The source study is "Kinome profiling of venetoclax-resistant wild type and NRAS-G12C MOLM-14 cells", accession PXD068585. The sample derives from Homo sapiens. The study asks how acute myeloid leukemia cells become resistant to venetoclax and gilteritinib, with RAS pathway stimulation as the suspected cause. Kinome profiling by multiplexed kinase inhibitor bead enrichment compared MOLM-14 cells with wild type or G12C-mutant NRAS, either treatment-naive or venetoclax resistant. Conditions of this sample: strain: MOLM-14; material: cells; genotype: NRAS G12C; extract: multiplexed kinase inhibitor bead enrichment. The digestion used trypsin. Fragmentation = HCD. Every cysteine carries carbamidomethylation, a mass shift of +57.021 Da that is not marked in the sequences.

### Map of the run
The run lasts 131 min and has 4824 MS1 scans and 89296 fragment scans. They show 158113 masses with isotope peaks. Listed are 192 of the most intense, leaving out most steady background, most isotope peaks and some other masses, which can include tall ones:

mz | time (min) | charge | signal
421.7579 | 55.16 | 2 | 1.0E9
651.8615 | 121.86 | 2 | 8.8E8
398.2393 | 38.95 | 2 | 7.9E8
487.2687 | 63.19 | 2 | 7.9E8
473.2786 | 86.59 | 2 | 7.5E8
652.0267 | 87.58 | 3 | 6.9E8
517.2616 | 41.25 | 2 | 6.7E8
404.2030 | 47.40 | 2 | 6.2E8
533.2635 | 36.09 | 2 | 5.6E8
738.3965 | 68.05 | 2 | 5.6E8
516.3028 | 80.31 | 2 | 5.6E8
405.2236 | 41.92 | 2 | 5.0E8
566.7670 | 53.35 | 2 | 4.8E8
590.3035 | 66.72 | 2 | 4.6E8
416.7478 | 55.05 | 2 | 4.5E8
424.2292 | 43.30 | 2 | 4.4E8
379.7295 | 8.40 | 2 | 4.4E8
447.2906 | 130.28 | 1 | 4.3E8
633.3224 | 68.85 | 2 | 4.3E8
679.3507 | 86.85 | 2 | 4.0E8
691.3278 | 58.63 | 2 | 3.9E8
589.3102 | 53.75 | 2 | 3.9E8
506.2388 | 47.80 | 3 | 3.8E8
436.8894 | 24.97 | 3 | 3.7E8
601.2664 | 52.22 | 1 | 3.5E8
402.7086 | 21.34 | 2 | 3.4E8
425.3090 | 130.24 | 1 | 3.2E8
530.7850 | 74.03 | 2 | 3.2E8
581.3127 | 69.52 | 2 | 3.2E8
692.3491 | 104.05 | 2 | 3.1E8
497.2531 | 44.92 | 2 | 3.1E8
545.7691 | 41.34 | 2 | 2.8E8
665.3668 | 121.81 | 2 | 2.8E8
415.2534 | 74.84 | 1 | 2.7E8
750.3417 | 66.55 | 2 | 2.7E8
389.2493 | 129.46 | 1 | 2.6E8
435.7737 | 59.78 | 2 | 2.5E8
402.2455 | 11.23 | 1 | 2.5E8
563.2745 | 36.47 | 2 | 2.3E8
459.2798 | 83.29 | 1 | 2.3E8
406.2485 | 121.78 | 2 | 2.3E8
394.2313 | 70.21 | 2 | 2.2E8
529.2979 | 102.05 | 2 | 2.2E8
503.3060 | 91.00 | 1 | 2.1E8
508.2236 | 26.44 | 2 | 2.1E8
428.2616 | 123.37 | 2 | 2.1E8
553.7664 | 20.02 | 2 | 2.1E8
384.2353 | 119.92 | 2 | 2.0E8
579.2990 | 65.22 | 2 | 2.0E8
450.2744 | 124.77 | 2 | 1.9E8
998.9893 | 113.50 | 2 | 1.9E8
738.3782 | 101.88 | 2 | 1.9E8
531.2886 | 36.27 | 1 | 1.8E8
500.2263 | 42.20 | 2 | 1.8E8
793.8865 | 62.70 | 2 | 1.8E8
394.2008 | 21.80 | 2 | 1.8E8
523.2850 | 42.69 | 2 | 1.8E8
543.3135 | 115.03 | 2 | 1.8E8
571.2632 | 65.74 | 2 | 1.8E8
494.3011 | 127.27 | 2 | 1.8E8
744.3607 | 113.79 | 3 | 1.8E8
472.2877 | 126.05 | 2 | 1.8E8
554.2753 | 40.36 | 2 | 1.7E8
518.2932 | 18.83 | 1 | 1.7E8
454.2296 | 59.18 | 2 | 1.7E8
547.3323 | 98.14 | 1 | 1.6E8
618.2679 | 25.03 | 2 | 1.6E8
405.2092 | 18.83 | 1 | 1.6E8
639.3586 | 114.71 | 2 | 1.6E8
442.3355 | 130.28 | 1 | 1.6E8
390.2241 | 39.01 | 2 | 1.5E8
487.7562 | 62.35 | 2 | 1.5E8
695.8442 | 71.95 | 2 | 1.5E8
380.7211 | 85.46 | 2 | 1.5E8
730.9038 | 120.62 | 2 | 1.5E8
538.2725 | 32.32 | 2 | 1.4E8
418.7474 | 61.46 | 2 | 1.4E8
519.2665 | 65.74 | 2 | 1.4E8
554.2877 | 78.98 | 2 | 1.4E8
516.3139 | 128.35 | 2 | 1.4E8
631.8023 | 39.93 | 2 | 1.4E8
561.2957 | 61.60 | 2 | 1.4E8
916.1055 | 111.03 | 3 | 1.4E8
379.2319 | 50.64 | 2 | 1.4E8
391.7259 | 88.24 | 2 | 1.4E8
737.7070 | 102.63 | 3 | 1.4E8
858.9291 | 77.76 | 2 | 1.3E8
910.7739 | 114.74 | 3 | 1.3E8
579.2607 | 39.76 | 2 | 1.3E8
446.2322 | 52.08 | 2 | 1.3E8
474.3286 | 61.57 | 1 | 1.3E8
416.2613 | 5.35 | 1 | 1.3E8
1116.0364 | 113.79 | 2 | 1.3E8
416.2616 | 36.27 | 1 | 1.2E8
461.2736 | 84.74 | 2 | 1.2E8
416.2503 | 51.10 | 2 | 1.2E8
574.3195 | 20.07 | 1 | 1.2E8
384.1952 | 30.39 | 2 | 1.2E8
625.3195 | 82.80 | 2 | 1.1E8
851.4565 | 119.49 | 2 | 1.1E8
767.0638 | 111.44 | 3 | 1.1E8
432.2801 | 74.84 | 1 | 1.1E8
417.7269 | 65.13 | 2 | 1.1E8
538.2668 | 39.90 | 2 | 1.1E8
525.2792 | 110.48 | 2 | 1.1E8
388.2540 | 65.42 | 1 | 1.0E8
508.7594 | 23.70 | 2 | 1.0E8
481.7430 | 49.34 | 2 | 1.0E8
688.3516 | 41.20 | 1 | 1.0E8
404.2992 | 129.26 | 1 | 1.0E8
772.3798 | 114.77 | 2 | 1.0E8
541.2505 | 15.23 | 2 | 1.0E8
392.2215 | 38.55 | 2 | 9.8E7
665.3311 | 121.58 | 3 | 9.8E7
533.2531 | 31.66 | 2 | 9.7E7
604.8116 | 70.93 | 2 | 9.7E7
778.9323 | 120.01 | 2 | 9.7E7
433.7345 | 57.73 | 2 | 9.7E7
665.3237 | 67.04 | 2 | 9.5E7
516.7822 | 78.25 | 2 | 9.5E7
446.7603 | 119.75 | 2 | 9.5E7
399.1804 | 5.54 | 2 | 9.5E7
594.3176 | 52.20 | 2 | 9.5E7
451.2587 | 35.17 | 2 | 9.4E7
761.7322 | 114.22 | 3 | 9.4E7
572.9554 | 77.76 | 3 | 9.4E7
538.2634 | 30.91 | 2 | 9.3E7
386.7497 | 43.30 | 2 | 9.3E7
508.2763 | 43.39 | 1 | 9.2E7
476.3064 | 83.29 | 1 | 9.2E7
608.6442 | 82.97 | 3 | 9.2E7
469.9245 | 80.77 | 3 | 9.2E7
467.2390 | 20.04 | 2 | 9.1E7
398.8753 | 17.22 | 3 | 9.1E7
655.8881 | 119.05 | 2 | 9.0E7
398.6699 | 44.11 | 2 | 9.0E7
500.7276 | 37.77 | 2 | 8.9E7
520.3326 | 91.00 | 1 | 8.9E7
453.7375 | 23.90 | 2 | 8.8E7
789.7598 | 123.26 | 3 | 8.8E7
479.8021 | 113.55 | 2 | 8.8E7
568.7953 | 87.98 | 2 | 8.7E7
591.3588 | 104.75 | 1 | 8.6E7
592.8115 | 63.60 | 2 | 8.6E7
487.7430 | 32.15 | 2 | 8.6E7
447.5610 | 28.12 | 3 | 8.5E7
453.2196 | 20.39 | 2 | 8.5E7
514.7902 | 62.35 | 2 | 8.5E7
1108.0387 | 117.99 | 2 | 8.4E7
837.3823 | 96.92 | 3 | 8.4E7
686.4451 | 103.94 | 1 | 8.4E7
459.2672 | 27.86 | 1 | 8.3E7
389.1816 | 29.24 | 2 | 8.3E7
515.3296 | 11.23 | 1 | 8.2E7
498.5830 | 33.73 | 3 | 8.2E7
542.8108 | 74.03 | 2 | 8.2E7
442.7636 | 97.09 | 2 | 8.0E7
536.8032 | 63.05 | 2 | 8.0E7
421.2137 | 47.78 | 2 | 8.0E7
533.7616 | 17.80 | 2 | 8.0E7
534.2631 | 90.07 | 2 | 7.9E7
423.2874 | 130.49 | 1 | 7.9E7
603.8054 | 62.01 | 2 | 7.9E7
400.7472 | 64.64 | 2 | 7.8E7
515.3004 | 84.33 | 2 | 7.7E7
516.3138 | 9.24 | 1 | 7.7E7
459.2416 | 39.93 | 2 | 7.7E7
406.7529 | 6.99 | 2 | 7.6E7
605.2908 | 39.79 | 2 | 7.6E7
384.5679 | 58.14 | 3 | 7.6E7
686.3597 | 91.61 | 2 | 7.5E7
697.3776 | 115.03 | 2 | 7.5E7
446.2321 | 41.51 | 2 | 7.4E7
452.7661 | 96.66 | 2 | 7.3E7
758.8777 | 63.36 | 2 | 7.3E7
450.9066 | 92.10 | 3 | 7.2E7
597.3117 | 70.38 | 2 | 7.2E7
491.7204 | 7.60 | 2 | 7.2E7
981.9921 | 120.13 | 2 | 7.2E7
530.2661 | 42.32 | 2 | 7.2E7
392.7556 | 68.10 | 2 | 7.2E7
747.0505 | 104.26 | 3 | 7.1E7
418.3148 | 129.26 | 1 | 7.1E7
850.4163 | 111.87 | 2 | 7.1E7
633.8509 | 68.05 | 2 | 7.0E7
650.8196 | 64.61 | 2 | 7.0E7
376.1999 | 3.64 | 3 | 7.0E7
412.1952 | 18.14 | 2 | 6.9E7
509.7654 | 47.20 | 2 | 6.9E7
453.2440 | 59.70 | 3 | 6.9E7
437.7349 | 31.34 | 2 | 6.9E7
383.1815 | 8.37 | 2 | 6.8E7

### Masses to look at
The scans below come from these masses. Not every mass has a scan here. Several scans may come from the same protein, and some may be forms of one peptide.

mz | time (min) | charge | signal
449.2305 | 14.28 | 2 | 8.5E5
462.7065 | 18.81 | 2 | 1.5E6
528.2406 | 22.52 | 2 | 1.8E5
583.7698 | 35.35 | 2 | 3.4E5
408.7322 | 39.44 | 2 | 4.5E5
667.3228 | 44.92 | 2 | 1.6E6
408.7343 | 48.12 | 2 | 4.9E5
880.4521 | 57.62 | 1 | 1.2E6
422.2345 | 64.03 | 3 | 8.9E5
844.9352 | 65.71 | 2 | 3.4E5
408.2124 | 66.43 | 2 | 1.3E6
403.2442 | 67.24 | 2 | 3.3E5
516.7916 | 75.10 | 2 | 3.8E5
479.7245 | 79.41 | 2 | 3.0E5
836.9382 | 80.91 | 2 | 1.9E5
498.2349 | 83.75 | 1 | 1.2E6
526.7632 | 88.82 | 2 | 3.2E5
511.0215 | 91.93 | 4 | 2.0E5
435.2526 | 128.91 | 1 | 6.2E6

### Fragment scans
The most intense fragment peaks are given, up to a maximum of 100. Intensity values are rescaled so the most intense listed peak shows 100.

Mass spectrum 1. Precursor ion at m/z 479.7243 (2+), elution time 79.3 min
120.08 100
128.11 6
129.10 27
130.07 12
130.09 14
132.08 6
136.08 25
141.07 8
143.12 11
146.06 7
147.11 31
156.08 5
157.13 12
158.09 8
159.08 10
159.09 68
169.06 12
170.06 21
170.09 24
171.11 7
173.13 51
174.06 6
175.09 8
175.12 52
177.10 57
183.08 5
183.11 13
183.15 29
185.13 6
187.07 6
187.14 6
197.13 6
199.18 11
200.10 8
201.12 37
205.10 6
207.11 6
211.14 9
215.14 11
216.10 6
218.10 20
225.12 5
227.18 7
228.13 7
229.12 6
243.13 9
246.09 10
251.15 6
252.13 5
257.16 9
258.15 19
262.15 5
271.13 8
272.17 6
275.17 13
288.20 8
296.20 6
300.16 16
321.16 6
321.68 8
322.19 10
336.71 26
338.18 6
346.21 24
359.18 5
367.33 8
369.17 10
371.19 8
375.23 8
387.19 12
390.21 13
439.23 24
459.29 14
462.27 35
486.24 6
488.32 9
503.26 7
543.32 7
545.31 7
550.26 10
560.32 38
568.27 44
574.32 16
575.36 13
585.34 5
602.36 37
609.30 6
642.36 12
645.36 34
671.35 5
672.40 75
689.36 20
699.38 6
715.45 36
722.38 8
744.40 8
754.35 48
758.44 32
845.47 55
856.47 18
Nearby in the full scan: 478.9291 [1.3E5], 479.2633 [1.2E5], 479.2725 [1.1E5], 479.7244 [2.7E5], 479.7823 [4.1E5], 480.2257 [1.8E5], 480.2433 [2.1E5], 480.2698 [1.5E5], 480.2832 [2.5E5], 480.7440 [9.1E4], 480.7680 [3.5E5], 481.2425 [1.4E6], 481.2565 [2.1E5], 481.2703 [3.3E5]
Top candidate: GFWETYR (confidence 95%)
Protein: LIM domain kinase 1 (LIMK1, P53667)
Fragment matches:
- 120.08: imm F
- 159.09: imm W
- 177.10: a2
- 175.12: y1
- 754.35: y5
- 568.27: y4
- 136.08: imm Y
- 439.23: y3
- 369.17: y5-NH3++
- 550.26: y4-H2O
- 158.09: y1-NH3
- 205.10: b2
- 338.18: y2
- 321.16: y2-NH3
Probable second peptide in the scan: ISLADIAQK [z=2] - y1 147.11, b2 201.12, y2 275.17, y3 346.21, y4 459.29, y5 574.32, y6 645.36, y7 758.44, y8 845.47

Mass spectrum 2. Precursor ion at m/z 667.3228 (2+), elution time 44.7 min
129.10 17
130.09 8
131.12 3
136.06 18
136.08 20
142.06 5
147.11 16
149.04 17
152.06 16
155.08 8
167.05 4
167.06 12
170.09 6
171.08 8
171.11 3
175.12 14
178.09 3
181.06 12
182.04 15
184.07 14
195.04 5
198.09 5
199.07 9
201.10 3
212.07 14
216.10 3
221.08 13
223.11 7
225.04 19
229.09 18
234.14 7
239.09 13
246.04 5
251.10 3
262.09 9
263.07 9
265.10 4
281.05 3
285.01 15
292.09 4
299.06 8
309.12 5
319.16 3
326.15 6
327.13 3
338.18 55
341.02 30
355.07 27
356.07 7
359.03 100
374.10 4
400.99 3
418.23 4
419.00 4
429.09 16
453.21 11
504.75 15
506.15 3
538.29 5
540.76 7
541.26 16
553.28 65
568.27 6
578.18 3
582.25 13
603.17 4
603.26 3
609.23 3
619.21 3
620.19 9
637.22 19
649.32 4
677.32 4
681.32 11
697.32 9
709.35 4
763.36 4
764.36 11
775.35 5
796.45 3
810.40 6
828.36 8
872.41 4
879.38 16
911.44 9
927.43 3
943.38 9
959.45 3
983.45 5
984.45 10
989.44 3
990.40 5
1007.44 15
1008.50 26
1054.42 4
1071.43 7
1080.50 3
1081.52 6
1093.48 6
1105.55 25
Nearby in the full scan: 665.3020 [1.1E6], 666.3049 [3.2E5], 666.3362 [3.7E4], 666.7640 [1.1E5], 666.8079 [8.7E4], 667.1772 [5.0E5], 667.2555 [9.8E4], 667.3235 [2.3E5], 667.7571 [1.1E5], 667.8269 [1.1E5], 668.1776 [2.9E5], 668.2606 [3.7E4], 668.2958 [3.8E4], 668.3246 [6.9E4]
Top candidate: NNPPTLEGNYSK (confidence 99%)
Protein: Serine/threonine-protein kinase 24 (STK24, Q9Y6E0)
Fragment matches:
- 553.28: y10++
- 1008.50: y9
- 1105.55: y10
- 136.08: imm Y
- 229.09: b2
- 129.10: y1-H2O
- 147.11: y1
- 504.75: y9++
- 212.07: b2-NH3
- 697.32: y6
- 911.44: y8
- 130.09: y1-NH3
- 234.14: y2
- 568.27: y5
- 810.40: y7
- 326.15: b3
- 309.12: b3-NH3
- 538.29: internal PPTLE
- 201.10: a2

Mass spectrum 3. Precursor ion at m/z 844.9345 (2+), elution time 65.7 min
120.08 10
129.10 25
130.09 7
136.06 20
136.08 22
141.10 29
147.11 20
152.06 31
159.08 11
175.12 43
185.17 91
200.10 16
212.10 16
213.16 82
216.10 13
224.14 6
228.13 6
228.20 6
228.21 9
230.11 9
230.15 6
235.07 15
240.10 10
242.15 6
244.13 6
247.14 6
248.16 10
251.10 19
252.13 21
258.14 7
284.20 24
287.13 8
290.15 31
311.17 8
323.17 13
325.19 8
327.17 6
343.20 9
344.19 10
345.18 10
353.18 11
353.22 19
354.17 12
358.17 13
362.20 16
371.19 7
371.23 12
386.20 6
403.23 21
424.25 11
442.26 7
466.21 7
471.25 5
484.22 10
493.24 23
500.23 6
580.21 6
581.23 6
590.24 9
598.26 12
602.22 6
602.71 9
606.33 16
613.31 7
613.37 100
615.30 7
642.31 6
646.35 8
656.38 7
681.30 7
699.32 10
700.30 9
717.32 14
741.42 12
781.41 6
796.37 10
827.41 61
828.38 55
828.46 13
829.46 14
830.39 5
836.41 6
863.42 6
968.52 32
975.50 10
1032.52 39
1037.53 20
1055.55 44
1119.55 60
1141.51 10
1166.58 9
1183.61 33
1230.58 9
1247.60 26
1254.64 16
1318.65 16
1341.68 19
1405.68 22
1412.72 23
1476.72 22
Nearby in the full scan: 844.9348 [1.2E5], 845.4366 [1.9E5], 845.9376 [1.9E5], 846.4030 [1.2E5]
Top candidate: VIASAQSGM[Oxidation]SQPLLDR (confidence 99%)
Protein: Ephrin type-B receptor 3 (EPHB3, P54753)
Fragment matches:
- 613.37: y5
- 185.17: a2
- 213.16: b2
- 1119.55: y10
- 1055.55: y10-CH4SO
- 175.12: y1
- 1032.52: y9
- 1183.61: y11-CH4SO
- 968.52: y9-CH4SO
- 290.15: y2
- 1247.60: y11
- 284.20: b3
- 1412.72: y14-CH4SO
- 1405.68: y13
- 1476.72: y14
- 403.23: y3
- 353.22: b4-H2O
- 1341.68: y13-CH4SO
- 212.10: internal ASA-H2O
- 1318.65: y12
- 829.46: y7 isotope
- 828.46: y7
- 358.17: internal ASAQ
- 371.23: b4
- 741.42: y6
- 424.25: b5-H2O
- 975.50: y8
- 1230.58: y11-NH3
- 343.20: internal IASA
- 230.11: internal ASA
- 287.13: internal SAQ
- 615.30: y11-H2O++
- 442.26: b5
- 386.20: y3-NH3

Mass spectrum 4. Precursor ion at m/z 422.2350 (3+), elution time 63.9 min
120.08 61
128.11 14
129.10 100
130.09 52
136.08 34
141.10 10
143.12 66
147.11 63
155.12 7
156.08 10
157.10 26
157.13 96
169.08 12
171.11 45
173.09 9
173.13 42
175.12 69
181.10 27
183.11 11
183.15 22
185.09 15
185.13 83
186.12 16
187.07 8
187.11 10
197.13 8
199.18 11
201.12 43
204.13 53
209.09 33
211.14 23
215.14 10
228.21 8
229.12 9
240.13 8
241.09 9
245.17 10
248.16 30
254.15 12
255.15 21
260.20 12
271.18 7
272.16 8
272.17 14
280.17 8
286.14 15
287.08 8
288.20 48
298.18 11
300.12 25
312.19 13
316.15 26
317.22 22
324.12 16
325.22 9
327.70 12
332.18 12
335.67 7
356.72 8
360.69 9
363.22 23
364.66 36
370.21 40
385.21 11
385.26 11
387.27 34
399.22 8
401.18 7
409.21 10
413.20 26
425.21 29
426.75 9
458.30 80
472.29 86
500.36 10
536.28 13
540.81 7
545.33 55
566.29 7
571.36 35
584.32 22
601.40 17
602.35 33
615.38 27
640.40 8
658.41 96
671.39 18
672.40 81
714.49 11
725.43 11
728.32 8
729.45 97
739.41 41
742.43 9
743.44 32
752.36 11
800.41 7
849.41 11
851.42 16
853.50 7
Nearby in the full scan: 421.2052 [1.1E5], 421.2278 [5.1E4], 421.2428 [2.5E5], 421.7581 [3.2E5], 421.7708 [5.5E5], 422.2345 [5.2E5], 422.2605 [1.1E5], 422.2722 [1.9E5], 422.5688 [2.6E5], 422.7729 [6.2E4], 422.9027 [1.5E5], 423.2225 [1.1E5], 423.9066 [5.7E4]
Top candidate: PSDLIHGEVLGK (confidence 99%)
Protein: LIM domain kinase 1 (LIMK1, P53667)
Fragment matches:
- 129.10: y1-H2O
- 147.11: y1
- 545.33: y5
- 204.13: y2
- 130.09: y1-NH3
- 739.41: y7
- 370.21: y7++
- 602.35: y6
- 425.21: b8++
- 316.15: internal SDL
- 157.10: a2
- 413.20: b4
- 300.12: b3
- 317.22: y3
- 584.32: y11++
- 186.12: y2-H2O
- 286.14: internal GEV
- 185.09: b2
- 332.18: b6++
- 849.41: b8
- 385.21: a4
- 187.11: y2-NH3
- 426.75: y8++
- 360.69: b7++
- 399.22: internal GEVL
- 540.81: y10++

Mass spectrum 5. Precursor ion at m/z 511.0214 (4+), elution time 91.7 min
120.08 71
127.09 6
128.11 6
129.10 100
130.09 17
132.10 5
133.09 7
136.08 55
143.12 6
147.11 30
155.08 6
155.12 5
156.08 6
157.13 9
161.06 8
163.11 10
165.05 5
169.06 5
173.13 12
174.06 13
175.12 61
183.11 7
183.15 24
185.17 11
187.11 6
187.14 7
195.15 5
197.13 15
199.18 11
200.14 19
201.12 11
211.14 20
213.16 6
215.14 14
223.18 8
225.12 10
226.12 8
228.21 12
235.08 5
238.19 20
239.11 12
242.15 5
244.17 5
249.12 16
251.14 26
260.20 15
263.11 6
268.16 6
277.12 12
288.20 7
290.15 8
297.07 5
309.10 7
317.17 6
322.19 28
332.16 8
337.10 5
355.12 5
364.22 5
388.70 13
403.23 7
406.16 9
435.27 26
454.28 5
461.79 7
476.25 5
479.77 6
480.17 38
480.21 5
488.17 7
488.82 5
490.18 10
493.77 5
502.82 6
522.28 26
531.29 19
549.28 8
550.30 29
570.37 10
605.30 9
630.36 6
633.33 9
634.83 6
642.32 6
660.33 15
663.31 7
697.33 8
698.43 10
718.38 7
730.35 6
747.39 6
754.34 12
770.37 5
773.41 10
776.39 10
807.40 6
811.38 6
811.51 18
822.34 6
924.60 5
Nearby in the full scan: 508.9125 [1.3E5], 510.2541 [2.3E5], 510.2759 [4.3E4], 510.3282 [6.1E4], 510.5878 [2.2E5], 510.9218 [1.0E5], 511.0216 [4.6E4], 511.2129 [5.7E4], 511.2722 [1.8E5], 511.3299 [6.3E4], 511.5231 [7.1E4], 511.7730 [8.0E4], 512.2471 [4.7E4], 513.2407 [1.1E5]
Top candidate: M[Oxidation]HLAGHLPLGPQLEQLDR (confidence 99%)
Protein: LIM domain kinase 1 (LIMK1, P53667)
Fragment matches:
- 175.12: y1
- 522.28: b10++
- 531.29: y4
- 660.33: y5
- 388.70: b7++
- 776.39: b7
- 773.41: y6
- 332.16: b6++
- 290.15: y2
- 663.31: b6
- 403.23: y3
- 642.32: y5-H2O
- 634.83: b12++
- 747.39: b14-NH3++
- 493.77: b9++

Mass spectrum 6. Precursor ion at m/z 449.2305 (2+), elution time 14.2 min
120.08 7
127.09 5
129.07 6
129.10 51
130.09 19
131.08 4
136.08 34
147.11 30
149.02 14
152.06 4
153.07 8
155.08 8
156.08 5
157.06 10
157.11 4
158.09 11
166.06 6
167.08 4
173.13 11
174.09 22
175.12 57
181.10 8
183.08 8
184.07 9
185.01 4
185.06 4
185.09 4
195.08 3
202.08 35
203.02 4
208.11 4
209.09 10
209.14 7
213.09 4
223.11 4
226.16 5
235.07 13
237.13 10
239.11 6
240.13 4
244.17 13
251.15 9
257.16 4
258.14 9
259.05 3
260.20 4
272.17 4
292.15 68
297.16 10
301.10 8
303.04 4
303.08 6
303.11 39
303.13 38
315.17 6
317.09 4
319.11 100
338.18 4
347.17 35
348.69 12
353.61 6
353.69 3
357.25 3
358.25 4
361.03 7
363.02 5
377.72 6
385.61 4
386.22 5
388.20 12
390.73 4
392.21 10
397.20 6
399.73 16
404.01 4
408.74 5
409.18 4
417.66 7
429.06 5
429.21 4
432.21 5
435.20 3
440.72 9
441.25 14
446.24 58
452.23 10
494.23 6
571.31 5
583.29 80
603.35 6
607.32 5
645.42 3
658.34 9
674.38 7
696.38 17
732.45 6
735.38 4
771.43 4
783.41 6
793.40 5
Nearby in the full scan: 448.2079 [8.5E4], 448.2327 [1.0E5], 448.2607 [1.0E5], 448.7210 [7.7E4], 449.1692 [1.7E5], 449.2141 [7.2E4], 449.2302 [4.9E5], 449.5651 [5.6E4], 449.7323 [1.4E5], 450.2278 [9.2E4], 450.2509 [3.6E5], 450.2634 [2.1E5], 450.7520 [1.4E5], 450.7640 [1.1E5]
Top candidate: NSIHVGDR (confidence 99%)
Protein: LIM domain kinase 1 (LIMK1, P53667)
Fragment matches:
- 583.29: y5
- 292.15: y5++
- 446.24: y4
- 175.12: y1
- 347.17: y3
- 202.08: b2
- 174.09: a2
- 696.38: y6
- 348.69: y6++
- 158.09: y1-NH3
- 297.16: b3-H2O
- 452.23: b4
- 392.21: y7++
- 440.72: parent-NH3++
- 184.07: b2-H2O
- 315.17: b3
- 783.41: y7
- 185.06: b2-NH3
- 429.21: y4-NH3
- 338.18: internal SIH
- 409.18: internal HVGD
- 157.11: y1-H2O
- 435.20: b4-NH3

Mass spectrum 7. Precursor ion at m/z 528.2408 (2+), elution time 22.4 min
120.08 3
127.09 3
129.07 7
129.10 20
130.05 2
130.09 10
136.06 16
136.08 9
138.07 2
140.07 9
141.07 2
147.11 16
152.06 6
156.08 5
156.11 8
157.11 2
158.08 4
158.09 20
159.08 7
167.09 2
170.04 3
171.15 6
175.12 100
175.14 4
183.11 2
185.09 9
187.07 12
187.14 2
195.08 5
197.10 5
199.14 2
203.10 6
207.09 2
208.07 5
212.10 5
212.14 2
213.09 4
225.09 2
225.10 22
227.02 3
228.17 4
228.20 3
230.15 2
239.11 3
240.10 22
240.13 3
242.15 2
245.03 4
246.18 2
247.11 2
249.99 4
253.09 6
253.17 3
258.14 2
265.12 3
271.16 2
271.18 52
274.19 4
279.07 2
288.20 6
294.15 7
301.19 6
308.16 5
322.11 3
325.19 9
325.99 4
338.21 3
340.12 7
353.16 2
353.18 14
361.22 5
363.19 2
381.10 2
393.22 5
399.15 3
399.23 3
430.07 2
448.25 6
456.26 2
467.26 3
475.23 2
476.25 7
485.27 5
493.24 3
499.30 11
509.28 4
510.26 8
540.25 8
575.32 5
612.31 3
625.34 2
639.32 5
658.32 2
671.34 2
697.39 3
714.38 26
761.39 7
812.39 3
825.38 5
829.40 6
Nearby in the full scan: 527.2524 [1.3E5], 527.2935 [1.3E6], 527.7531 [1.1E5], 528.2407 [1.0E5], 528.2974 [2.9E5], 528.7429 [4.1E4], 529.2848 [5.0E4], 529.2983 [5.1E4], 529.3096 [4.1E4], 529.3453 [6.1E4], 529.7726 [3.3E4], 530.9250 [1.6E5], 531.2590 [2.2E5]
Top candidate: ETGEVM[Oxidation]VM[Oxidation]K (confidence 90%)
Protein: LIM domain kinase 1 (LIMK1, P53667)
Fragment matches:
- 129.10: y1-H2O
- 147.11: y1
- 130.09: y1-NH3
- 540.25: y4
- 294.15: y2
- 761.39: y7-CH4SO
- 476.25: y4-CH4SO
- 203.10: a2
- 575.32: y5-CH4SO
- 825.38: y7
- 639.32: y5
- 393.22: y3
- 213.09: b2-H2O
- 399.15: b4-H2O
- 230.15: y2-CH4SO

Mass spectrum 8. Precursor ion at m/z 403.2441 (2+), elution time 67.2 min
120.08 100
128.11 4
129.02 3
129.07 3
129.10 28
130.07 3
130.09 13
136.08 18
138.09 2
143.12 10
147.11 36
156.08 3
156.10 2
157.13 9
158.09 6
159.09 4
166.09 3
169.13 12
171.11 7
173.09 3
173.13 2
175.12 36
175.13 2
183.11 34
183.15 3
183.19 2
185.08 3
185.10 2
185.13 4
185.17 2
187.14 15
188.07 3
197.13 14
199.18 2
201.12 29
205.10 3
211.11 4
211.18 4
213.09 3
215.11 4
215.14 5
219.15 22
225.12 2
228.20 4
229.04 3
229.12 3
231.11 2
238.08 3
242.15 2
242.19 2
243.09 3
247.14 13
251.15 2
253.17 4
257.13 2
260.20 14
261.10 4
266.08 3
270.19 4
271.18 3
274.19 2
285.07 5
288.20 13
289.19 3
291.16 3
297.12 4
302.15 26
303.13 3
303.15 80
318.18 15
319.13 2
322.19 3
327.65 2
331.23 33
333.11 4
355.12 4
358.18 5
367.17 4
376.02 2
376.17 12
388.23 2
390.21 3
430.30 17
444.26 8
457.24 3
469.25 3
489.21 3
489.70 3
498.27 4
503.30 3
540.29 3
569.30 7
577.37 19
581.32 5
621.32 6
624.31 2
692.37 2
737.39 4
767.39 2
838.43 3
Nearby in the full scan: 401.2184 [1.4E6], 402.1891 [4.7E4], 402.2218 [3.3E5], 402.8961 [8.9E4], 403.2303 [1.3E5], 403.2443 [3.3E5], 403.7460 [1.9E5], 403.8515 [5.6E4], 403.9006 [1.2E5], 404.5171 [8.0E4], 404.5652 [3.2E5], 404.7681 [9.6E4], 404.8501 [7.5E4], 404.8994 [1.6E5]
Top candidate: EVFVAIK (confidence 98%)
Protein: Ephrin type-B receptor 3 (EPHB3, P54753)
Fragment matches:
- 120.08: imm F
- 147.11: y1
- 331.23: y3
- 201.12: a2
- 129.10: y1-H2O
- 577.37: y5
- 430.30: y4
- 318.18: internal FVA
- 260.20: y2
- 130.09: y1-NH3
- 358.18: b3-H2O
- 211.11: b2-H2O
- 229.12: b2
- 289.19: y5++
- 457.24: b4-H2O
- 242.19: y2-H2O

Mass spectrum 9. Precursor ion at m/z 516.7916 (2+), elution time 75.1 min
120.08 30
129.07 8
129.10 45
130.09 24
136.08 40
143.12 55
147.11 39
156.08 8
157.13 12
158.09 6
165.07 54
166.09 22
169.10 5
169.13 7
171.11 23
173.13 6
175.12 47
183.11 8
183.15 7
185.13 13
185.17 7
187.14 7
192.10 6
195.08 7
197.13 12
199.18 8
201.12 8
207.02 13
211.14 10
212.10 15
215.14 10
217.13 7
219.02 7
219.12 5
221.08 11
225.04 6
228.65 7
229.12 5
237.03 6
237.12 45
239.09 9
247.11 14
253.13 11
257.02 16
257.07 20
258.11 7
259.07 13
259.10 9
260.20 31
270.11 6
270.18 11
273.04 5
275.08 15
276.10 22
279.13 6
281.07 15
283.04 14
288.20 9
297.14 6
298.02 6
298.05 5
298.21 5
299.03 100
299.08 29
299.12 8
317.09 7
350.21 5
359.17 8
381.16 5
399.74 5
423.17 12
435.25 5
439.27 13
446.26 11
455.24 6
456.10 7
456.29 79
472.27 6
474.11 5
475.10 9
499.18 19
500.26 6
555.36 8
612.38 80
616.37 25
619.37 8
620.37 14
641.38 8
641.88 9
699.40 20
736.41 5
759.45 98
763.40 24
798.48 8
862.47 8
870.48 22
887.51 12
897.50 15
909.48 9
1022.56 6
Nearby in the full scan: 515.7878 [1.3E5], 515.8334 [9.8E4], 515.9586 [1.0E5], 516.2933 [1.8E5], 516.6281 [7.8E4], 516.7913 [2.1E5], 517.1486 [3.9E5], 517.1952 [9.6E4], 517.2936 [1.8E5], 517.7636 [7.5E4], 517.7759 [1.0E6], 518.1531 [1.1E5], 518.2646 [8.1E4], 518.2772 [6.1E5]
Top candidate: GLVM[Oxidation]VAGELK (confidence 99%)
Protein: LIM domain kinase 1 (LIMK1, P53667)
Fragment matches:
- 143.12: a2
- 129.10: y1-H2O
- 147.11: y1
- 260.20: y2
- 616.37: y6
- 763.40: y7
- 130.09: y1-NH3
- 171.11: b2
- 699.40: y7-CH4SO
- 446.26: y4
- 270.18: b3
- 862.47: y8
- 798.48: y8-CH4SO
Probable second peptide in the scan: M[Oxidation]QFGVPLAR [z=2] - y1 175.12, b2 276.10, b3 423.17, y4 456.29, y5 555.36, y6 612.38, y7 759.45, y8 887.51

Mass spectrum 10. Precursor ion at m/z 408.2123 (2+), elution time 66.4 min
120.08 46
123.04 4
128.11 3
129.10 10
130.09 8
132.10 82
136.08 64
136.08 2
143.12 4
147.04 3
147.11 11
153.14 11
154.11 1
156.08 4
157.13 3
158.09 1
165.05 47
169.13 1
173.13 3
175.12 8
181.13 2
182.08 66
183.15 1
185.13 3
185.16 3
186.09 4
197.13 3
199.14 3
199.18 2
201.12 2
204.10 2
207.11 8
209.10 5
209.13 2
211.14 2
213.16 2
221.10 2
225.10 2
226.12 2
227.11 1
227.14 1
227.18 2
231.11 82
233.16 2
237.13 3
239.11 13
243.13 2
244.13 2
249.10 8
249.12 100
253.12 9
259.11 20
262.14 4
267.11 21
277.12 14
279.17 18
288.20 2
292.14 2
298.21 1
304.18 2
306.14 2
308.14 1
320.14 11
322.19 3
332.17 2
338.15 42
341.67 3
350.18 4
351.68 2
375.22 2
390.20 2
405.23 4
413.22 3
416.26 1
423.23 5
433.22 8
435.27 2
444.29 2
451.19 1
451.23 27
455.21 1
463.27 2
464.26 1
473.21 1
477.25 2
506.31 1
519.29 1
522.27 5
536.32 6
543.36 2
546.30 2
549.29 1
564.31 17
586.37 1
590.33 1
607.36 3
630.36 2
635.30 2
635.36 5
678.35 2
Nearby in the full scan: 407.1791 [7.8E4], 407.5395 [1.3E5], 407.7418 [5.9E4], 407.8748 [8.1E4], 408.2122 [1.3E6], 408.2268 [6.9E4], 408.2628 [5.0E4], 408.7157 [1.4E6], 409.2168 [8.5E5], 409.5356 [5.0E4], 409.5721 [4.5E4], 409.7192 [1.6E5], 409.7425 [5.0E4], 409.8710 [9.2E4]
Top candidate: not identified

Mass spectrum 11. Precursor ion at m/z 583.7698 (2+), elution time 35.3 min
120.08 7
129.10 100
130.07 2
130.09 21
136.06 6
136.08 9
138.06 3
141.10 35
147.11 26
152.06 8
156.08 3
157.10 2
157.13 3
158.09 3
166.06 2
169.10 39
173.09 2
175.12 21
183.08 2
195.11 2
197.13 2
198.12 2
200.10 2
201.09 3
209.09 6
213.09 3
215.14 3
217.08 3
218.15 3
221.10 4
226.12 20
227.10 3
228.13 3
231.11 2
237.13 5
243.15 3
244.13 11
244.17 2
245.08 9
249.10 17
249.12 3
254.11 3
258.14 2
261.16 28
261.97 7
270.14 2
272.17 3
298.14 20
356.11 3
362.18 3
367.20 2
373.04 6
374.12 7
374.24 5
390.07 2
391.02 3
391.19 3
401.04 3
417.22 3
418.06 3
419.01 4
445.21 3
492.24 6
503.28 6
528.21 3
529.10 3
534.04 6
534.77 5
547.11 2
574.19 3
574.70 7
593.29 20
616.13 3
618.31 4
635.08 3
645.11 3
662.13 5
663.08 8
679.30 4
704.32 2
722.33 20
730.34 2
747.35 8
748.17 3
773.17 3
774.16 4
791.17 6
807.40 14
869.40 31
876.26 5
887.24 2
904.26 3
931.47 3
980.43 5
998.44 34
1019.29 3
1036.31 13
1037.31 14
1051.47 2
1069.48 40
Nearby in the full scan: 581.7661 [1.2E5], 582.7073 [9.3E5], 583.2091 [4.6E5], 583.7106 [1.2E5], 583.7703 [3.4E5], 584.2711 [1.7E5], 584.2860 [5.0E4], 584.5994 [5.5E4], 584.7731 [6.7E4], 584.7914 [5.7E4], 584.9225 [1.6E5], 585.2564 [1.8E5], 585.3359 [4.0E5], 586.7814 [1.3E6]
Top candidate: PAEFETTSER (confidence 99%)
Protein: Ephrin type-B receptor 3 (EPHB3, P54753)
Fragment matches:
- 1069.48: y9
- 169.10: b2
- 141.10: a2
- 998.44: y8
- 869.40: y7
- 175.12: y1
- 298.14: b3
- 593.29: y5
- 722.33: y6
- 120.08: imm F
- 492.24: y4
- 980.43: y8-H2O
- 417.22: a4
- 445.21: b4
- 158.09: y1-NH3
- 391.19: y3
- 704.32: y6-H2O
- 270.14: a3
- 1051.47: y9-H2O

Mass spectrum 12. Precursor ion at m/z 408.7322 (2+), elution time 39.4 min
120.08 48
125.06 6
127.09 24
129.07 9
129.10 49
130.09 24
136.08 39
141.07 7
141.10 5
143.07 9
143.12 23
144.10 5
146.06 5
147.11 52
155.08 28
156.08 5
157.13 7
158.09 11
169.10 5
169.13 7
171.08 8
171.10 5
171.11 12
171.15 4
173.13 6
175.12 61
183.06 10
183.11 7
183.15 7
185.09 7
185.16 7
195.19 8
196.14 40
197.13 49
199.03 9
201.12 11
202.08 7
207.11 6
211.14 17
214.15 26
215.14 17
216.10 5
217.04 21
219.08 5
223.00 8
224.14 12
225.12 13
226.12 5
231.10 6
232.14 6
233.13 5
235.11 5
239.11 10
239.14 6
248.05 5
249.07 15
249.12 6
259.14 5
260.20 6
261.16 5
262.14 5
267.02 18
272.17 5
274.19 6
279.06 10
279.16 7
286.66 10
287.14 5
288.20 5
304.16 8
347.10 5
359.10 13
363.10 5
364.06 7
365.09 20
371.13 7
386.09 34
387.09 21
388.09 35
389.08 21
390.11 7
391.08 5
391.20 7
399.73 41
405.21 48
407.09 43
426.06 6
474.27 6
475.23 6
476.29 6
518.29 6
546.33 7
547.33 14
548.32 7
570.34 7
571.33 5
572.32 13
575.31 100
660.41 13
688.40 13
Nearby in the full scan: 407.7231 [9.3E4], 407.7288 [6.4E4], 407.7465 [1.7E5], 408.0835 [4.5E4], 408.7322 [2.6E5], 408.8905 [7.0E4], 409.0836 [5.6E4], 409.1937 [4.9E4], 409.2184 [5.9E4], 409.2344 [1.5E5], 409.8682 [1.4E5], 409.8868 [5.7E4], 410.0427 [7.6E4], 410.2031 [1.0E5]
Top candidate: QLGLTER (confidence 99%)
Protein: Ephrin type-B receptor 3 (EPHB3, P54753)
Fragment matches:
- 575.31: y5
- 175.12: y1
- 405.21: y3
- 399.73: parent-H2O++
- 214.15: a2
- 688.40: y6
- 225.12: b2-NH3
- 224.14: b2-H2O
- 158.09: y1-NH3
- 304.16: y2
- 279.16: y5-H2O++
- 518.29: y4
- 287.14: y2-NH3

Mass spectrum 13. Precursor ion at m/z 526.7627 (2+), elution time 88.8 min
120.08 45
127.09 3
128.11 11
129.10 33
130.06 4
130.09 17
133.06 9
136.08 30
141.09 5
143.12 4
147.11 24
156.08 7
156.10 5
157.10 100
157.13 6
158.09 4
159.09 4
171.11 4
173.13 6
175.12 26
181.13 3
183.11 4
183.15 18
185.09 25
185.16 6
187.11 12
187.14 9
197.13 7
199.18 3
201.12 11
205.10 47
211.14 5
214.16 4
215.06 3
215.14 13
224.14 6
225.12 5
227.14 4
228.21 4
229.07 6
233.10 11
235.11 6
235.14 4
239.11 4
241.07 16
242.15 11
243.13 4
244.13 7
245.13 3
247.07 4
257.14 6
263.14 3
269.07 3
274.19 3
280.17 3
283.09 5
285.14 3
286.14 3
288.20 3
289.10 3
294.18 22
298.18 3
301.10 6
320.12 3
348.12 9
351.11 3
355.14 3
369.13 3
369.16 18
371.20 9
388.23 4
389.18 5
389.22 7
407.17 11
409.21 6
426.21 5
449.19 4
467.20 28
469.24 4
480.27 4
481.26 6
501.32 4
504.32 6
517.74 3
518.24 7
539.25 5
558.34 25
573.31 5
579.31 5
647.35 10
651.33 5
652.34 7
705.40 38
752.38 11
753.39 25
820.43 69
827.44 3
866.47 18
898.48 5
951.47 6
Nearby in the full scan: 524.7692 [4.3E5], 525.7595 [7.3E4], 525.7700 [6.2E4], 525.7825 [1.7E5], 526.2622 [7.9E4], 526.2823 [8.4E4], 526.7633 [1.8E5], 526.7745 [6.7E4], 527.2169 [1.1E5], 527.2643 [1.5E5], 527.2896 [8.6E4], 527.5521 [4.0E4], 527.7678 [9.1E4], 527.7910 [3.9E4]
Top candidate: TMDFGLNVR (confidence 99%)
Protein: LIM domain kinase 1 (LIMK1, P53667)
Fragment matches:
- 820.43: y7
- 205.10: a2
- 120.08: imm F
- 705.40: y6
- 175.12: y1
- 558.34: y5
- 233.10: b2
- 348.12: b3
- 371.20: y3-NH3
- 951.47: y8
- 158.09: y1-NH3
- 501.32: y4
- 388.23: y3
- 320.12: a3
- 274.19: y2

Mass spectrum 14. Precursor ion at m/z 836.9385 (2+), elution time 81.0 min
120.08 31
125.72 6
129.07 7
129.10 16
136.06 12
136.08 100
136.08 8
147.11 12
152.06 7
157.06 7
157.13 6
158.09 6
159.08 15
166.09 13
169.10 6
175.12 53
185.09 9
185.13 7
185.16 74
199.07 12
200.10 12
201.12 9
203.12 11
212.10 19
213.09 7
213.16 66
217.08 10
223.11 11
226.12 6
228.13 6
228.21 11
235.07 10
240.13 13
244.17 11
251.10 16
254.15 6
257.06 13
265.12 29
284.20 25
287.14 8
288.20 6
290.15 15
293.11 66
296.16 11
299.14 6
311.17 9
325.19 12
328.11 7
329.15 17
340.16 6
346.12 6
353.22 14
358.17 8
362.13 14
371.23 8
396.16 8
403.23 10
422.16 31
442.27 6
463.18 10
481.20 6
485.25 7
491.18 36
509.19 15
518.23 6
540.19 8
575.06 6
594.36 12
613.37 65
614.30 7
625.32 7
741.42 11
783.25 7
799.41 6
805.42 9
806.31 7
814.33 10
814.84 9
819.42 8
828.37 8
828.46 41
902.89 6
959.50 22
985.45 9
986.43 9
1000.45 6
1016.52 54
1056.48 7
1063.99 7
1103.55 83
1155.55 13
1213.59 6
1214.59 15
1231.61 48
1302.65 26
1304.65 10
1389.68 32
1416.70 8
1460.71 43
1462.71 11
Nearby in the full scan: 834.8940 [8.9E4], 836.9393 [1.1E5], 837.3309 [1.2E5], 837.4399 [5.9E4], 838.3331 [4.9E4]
Relative to scan 3, this peptide measures about 15.99 Da lighter. Recurring here: scan 3's b4, b5, y1, y2, y3, y5, y6 and y7. Moved by the same mass: that scan's y8 to 959.50, y9 to 1016.52, y10 to 1103.55, y11 to 1231.61, y12 to 1302.65.
Top candidate: VIASAQSGMSQPLLDR (confidence 99%)
Protein: Ephrin type-B receptor 3 (EPHB3, P54753)
Fragment matches:
- 1103.55: y10
- 185.16: a2
- 213.16: b2
- 613.37: y5
- 1016.52: y9
- 175.12: y1
- 1231.61: y11
- 1460.71: y14
- 828.46: y7
- 1389.68: y13
- 1302.65: y12
- 284.20: b3
- 959.50: y8
- 1214.59: y11-NH3
- 290.15: y2
- 159.08: internal AS
- 353.22: b4-H2O
- 200.10: internal AQ
- 741.42: y6
- 403.23: y3
- 371.23: b4
- 358.17: internal ASAQ
- 287.14: internal SAQ
- 185.13: internal IA
- 442.27: b5
- 1213.59: y11-H2O
- 157.13: internal IA-CO
- 226.12: internal QP
- 158.09: y1-NH3

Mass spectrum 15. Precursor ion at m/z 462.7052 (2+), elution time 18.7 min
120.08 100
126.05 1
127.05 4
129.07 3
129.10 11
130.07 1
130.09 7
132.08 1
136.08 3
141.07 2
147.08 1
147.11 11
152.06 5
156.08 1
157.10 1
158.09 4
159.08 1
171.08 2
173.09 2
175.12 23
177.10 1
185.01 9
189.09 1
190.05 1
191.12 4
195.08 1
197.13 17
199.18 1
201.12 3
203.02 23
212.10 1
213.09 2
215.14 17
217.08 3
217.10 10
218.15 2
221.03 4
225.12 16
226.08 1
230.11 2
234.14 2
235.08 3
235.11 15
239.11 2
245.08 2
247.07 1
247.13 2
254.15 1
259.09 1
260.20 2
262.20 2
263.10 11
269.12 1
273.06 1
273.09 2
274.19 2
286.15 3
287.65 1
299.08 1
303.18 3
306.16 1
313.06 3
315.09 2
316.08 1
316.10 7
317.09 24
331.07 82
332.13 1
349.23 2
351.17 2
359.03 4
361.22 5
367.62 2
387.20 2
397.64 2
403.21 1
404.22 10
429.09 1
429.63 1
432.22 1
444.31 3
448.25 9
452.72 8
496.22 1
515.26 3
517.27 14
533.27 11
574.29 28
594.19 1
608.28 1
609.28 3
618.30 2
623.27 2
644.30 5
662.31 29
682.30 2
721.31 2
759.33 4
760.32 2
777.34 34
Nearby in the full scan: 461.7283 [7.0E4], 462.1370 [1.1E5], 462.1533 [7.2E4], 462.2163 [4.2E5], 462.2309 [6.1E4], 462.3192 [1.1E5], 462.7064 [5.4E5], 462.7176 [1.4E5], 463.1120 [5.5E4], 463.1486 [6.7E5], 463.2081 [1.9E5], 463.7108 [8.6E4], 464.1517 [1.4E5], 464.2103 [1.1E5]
Top candidate: FDEETQR (confidence 99%)
Protein: LIM domain kinase 1 (LIMK1, P53667)
Fragment matches:
- 120.08: imm F
- 777.34: y6
- 662.31: y5
- 175.12: y1
- 235.11: a2
- 263.10: b2
- 533.27: y4
- 404.22: y3
- 644.30: y5-H2O
- 759.33: y6-H2O
- 158.09: y1-NH3
- 286.15: y2-NH3
- 515.26: y4-H2O
- 303.18: y2
- 760.32: y6-NH3
- 387.20: y3-NH3

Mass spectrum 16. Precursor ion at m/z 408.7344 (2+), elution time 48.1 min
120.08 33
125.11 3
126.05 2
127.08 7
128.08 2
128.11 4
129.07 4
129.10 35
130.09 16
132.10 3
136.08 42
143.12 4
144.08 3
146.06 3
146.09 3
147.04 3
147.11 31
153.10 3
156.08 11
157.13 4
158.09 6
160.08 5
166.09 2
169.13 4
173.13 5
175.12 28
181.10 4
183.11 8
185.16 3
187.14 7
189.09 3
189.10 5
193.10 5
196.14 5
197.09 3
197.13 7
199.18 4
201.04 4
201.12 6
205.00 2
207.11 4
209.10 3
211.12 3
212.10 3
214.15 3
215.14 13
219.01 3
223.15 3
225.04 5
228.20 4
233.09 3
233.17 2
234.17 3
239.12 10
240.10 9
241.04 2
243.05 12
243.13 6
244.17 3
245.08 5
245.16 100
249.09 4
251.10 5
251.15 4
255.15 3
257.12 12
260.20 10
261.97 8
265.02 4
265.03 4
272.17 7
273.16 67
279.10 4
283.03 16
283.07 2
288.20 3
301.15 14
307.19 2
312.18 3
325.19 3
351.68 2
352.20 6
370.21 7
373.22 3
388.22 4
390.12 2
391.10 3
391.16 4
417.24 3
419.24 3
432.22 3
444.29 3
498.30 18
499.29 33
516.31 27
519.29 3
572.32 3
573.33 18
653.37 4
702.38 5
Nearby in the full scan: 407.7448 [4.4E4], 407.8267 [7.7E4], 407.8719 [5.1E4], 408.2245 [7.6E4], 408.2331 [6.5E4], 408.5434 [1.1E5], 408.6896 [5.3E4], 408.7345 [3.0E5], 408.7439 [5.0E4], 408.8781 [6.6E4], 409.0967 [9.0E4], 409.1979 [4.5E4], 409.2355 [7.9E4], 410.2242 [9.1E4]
Top candidate: KDGVELR (confidence 40%) / KDGVEIR (confidence 40%) / another sequence or form (confidence 20%)
Protein: Obscurin (OBSCN, Q5VST9), if the peptide is right
Fragment matches for the leading candidate:
- 499.29: y4-NH3
- 175.12: y1
- 516.31: y4
- 573.33: y5
- 498.30: y4-H2O
- 158.09: y1-NH3
- 288.20: y2
- 417.24: y3

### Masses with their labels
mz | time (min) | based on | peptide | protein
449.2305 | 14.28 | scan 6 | NSIHVGDR | LIMK1
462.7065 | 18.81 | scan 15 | FDEETQR | LIMK1
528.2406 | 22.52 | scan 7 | ETGEVM[Oxidation]VM[Oxidation]K | LIMK1
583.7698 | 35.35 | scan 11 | PAEFETTSER | EPHB3
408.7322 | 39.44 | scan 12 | QLGLTER | EPHB3
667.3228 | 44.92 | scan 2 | NNPPTLEGNYSK | STK24
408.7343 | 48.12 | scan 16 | KDGVELR (only a guess) | OBSCN, if the peptide is right
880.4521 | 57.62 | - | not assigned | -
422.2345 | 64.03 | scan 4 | PSDLIHGEVLGK | LIMK1
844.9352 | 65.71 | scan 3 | VIASAQSGM[Oxidation]SQPLLDR | EPHB3
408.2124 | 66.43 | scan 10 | not assigned | -
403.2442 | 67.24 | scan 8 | EVFVAIK | EPHB3
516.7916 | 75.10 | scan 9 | GLVM[Oxidation]VAGELK | LIMK1
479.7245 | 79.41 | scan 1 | GFWETYR | LIMK1
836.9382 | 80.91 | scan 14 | VIASAQSGMSQPLLDR | EPHB3
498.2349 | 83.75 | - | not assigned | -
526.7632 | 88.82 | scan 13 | TMDFGLNVR | LIMK1
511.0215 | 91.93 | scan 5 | M[Oxidation]HLAGHLPLGPQLEQLDR | LIMK1
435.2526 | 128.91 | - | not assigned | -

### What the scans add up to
- Scans 1, 4, 5, 6, 7, 9, 13 and 15: 8 peptides of LIM domain kinase 1 (LIMK1, P53667). These scans cover residues 94-103, 215-222, 336-347, 360-368, 373-379, 556-564 and 609-633 of its 647 residues.
- Scans 3, 8, 11, 12 and 14: 4 peptides of Ephrin type-B receptor 3 (EPHB3, P54753). These scans cover residues 402-408, 537-546, 659-665 and 904-919 of its 998 residues.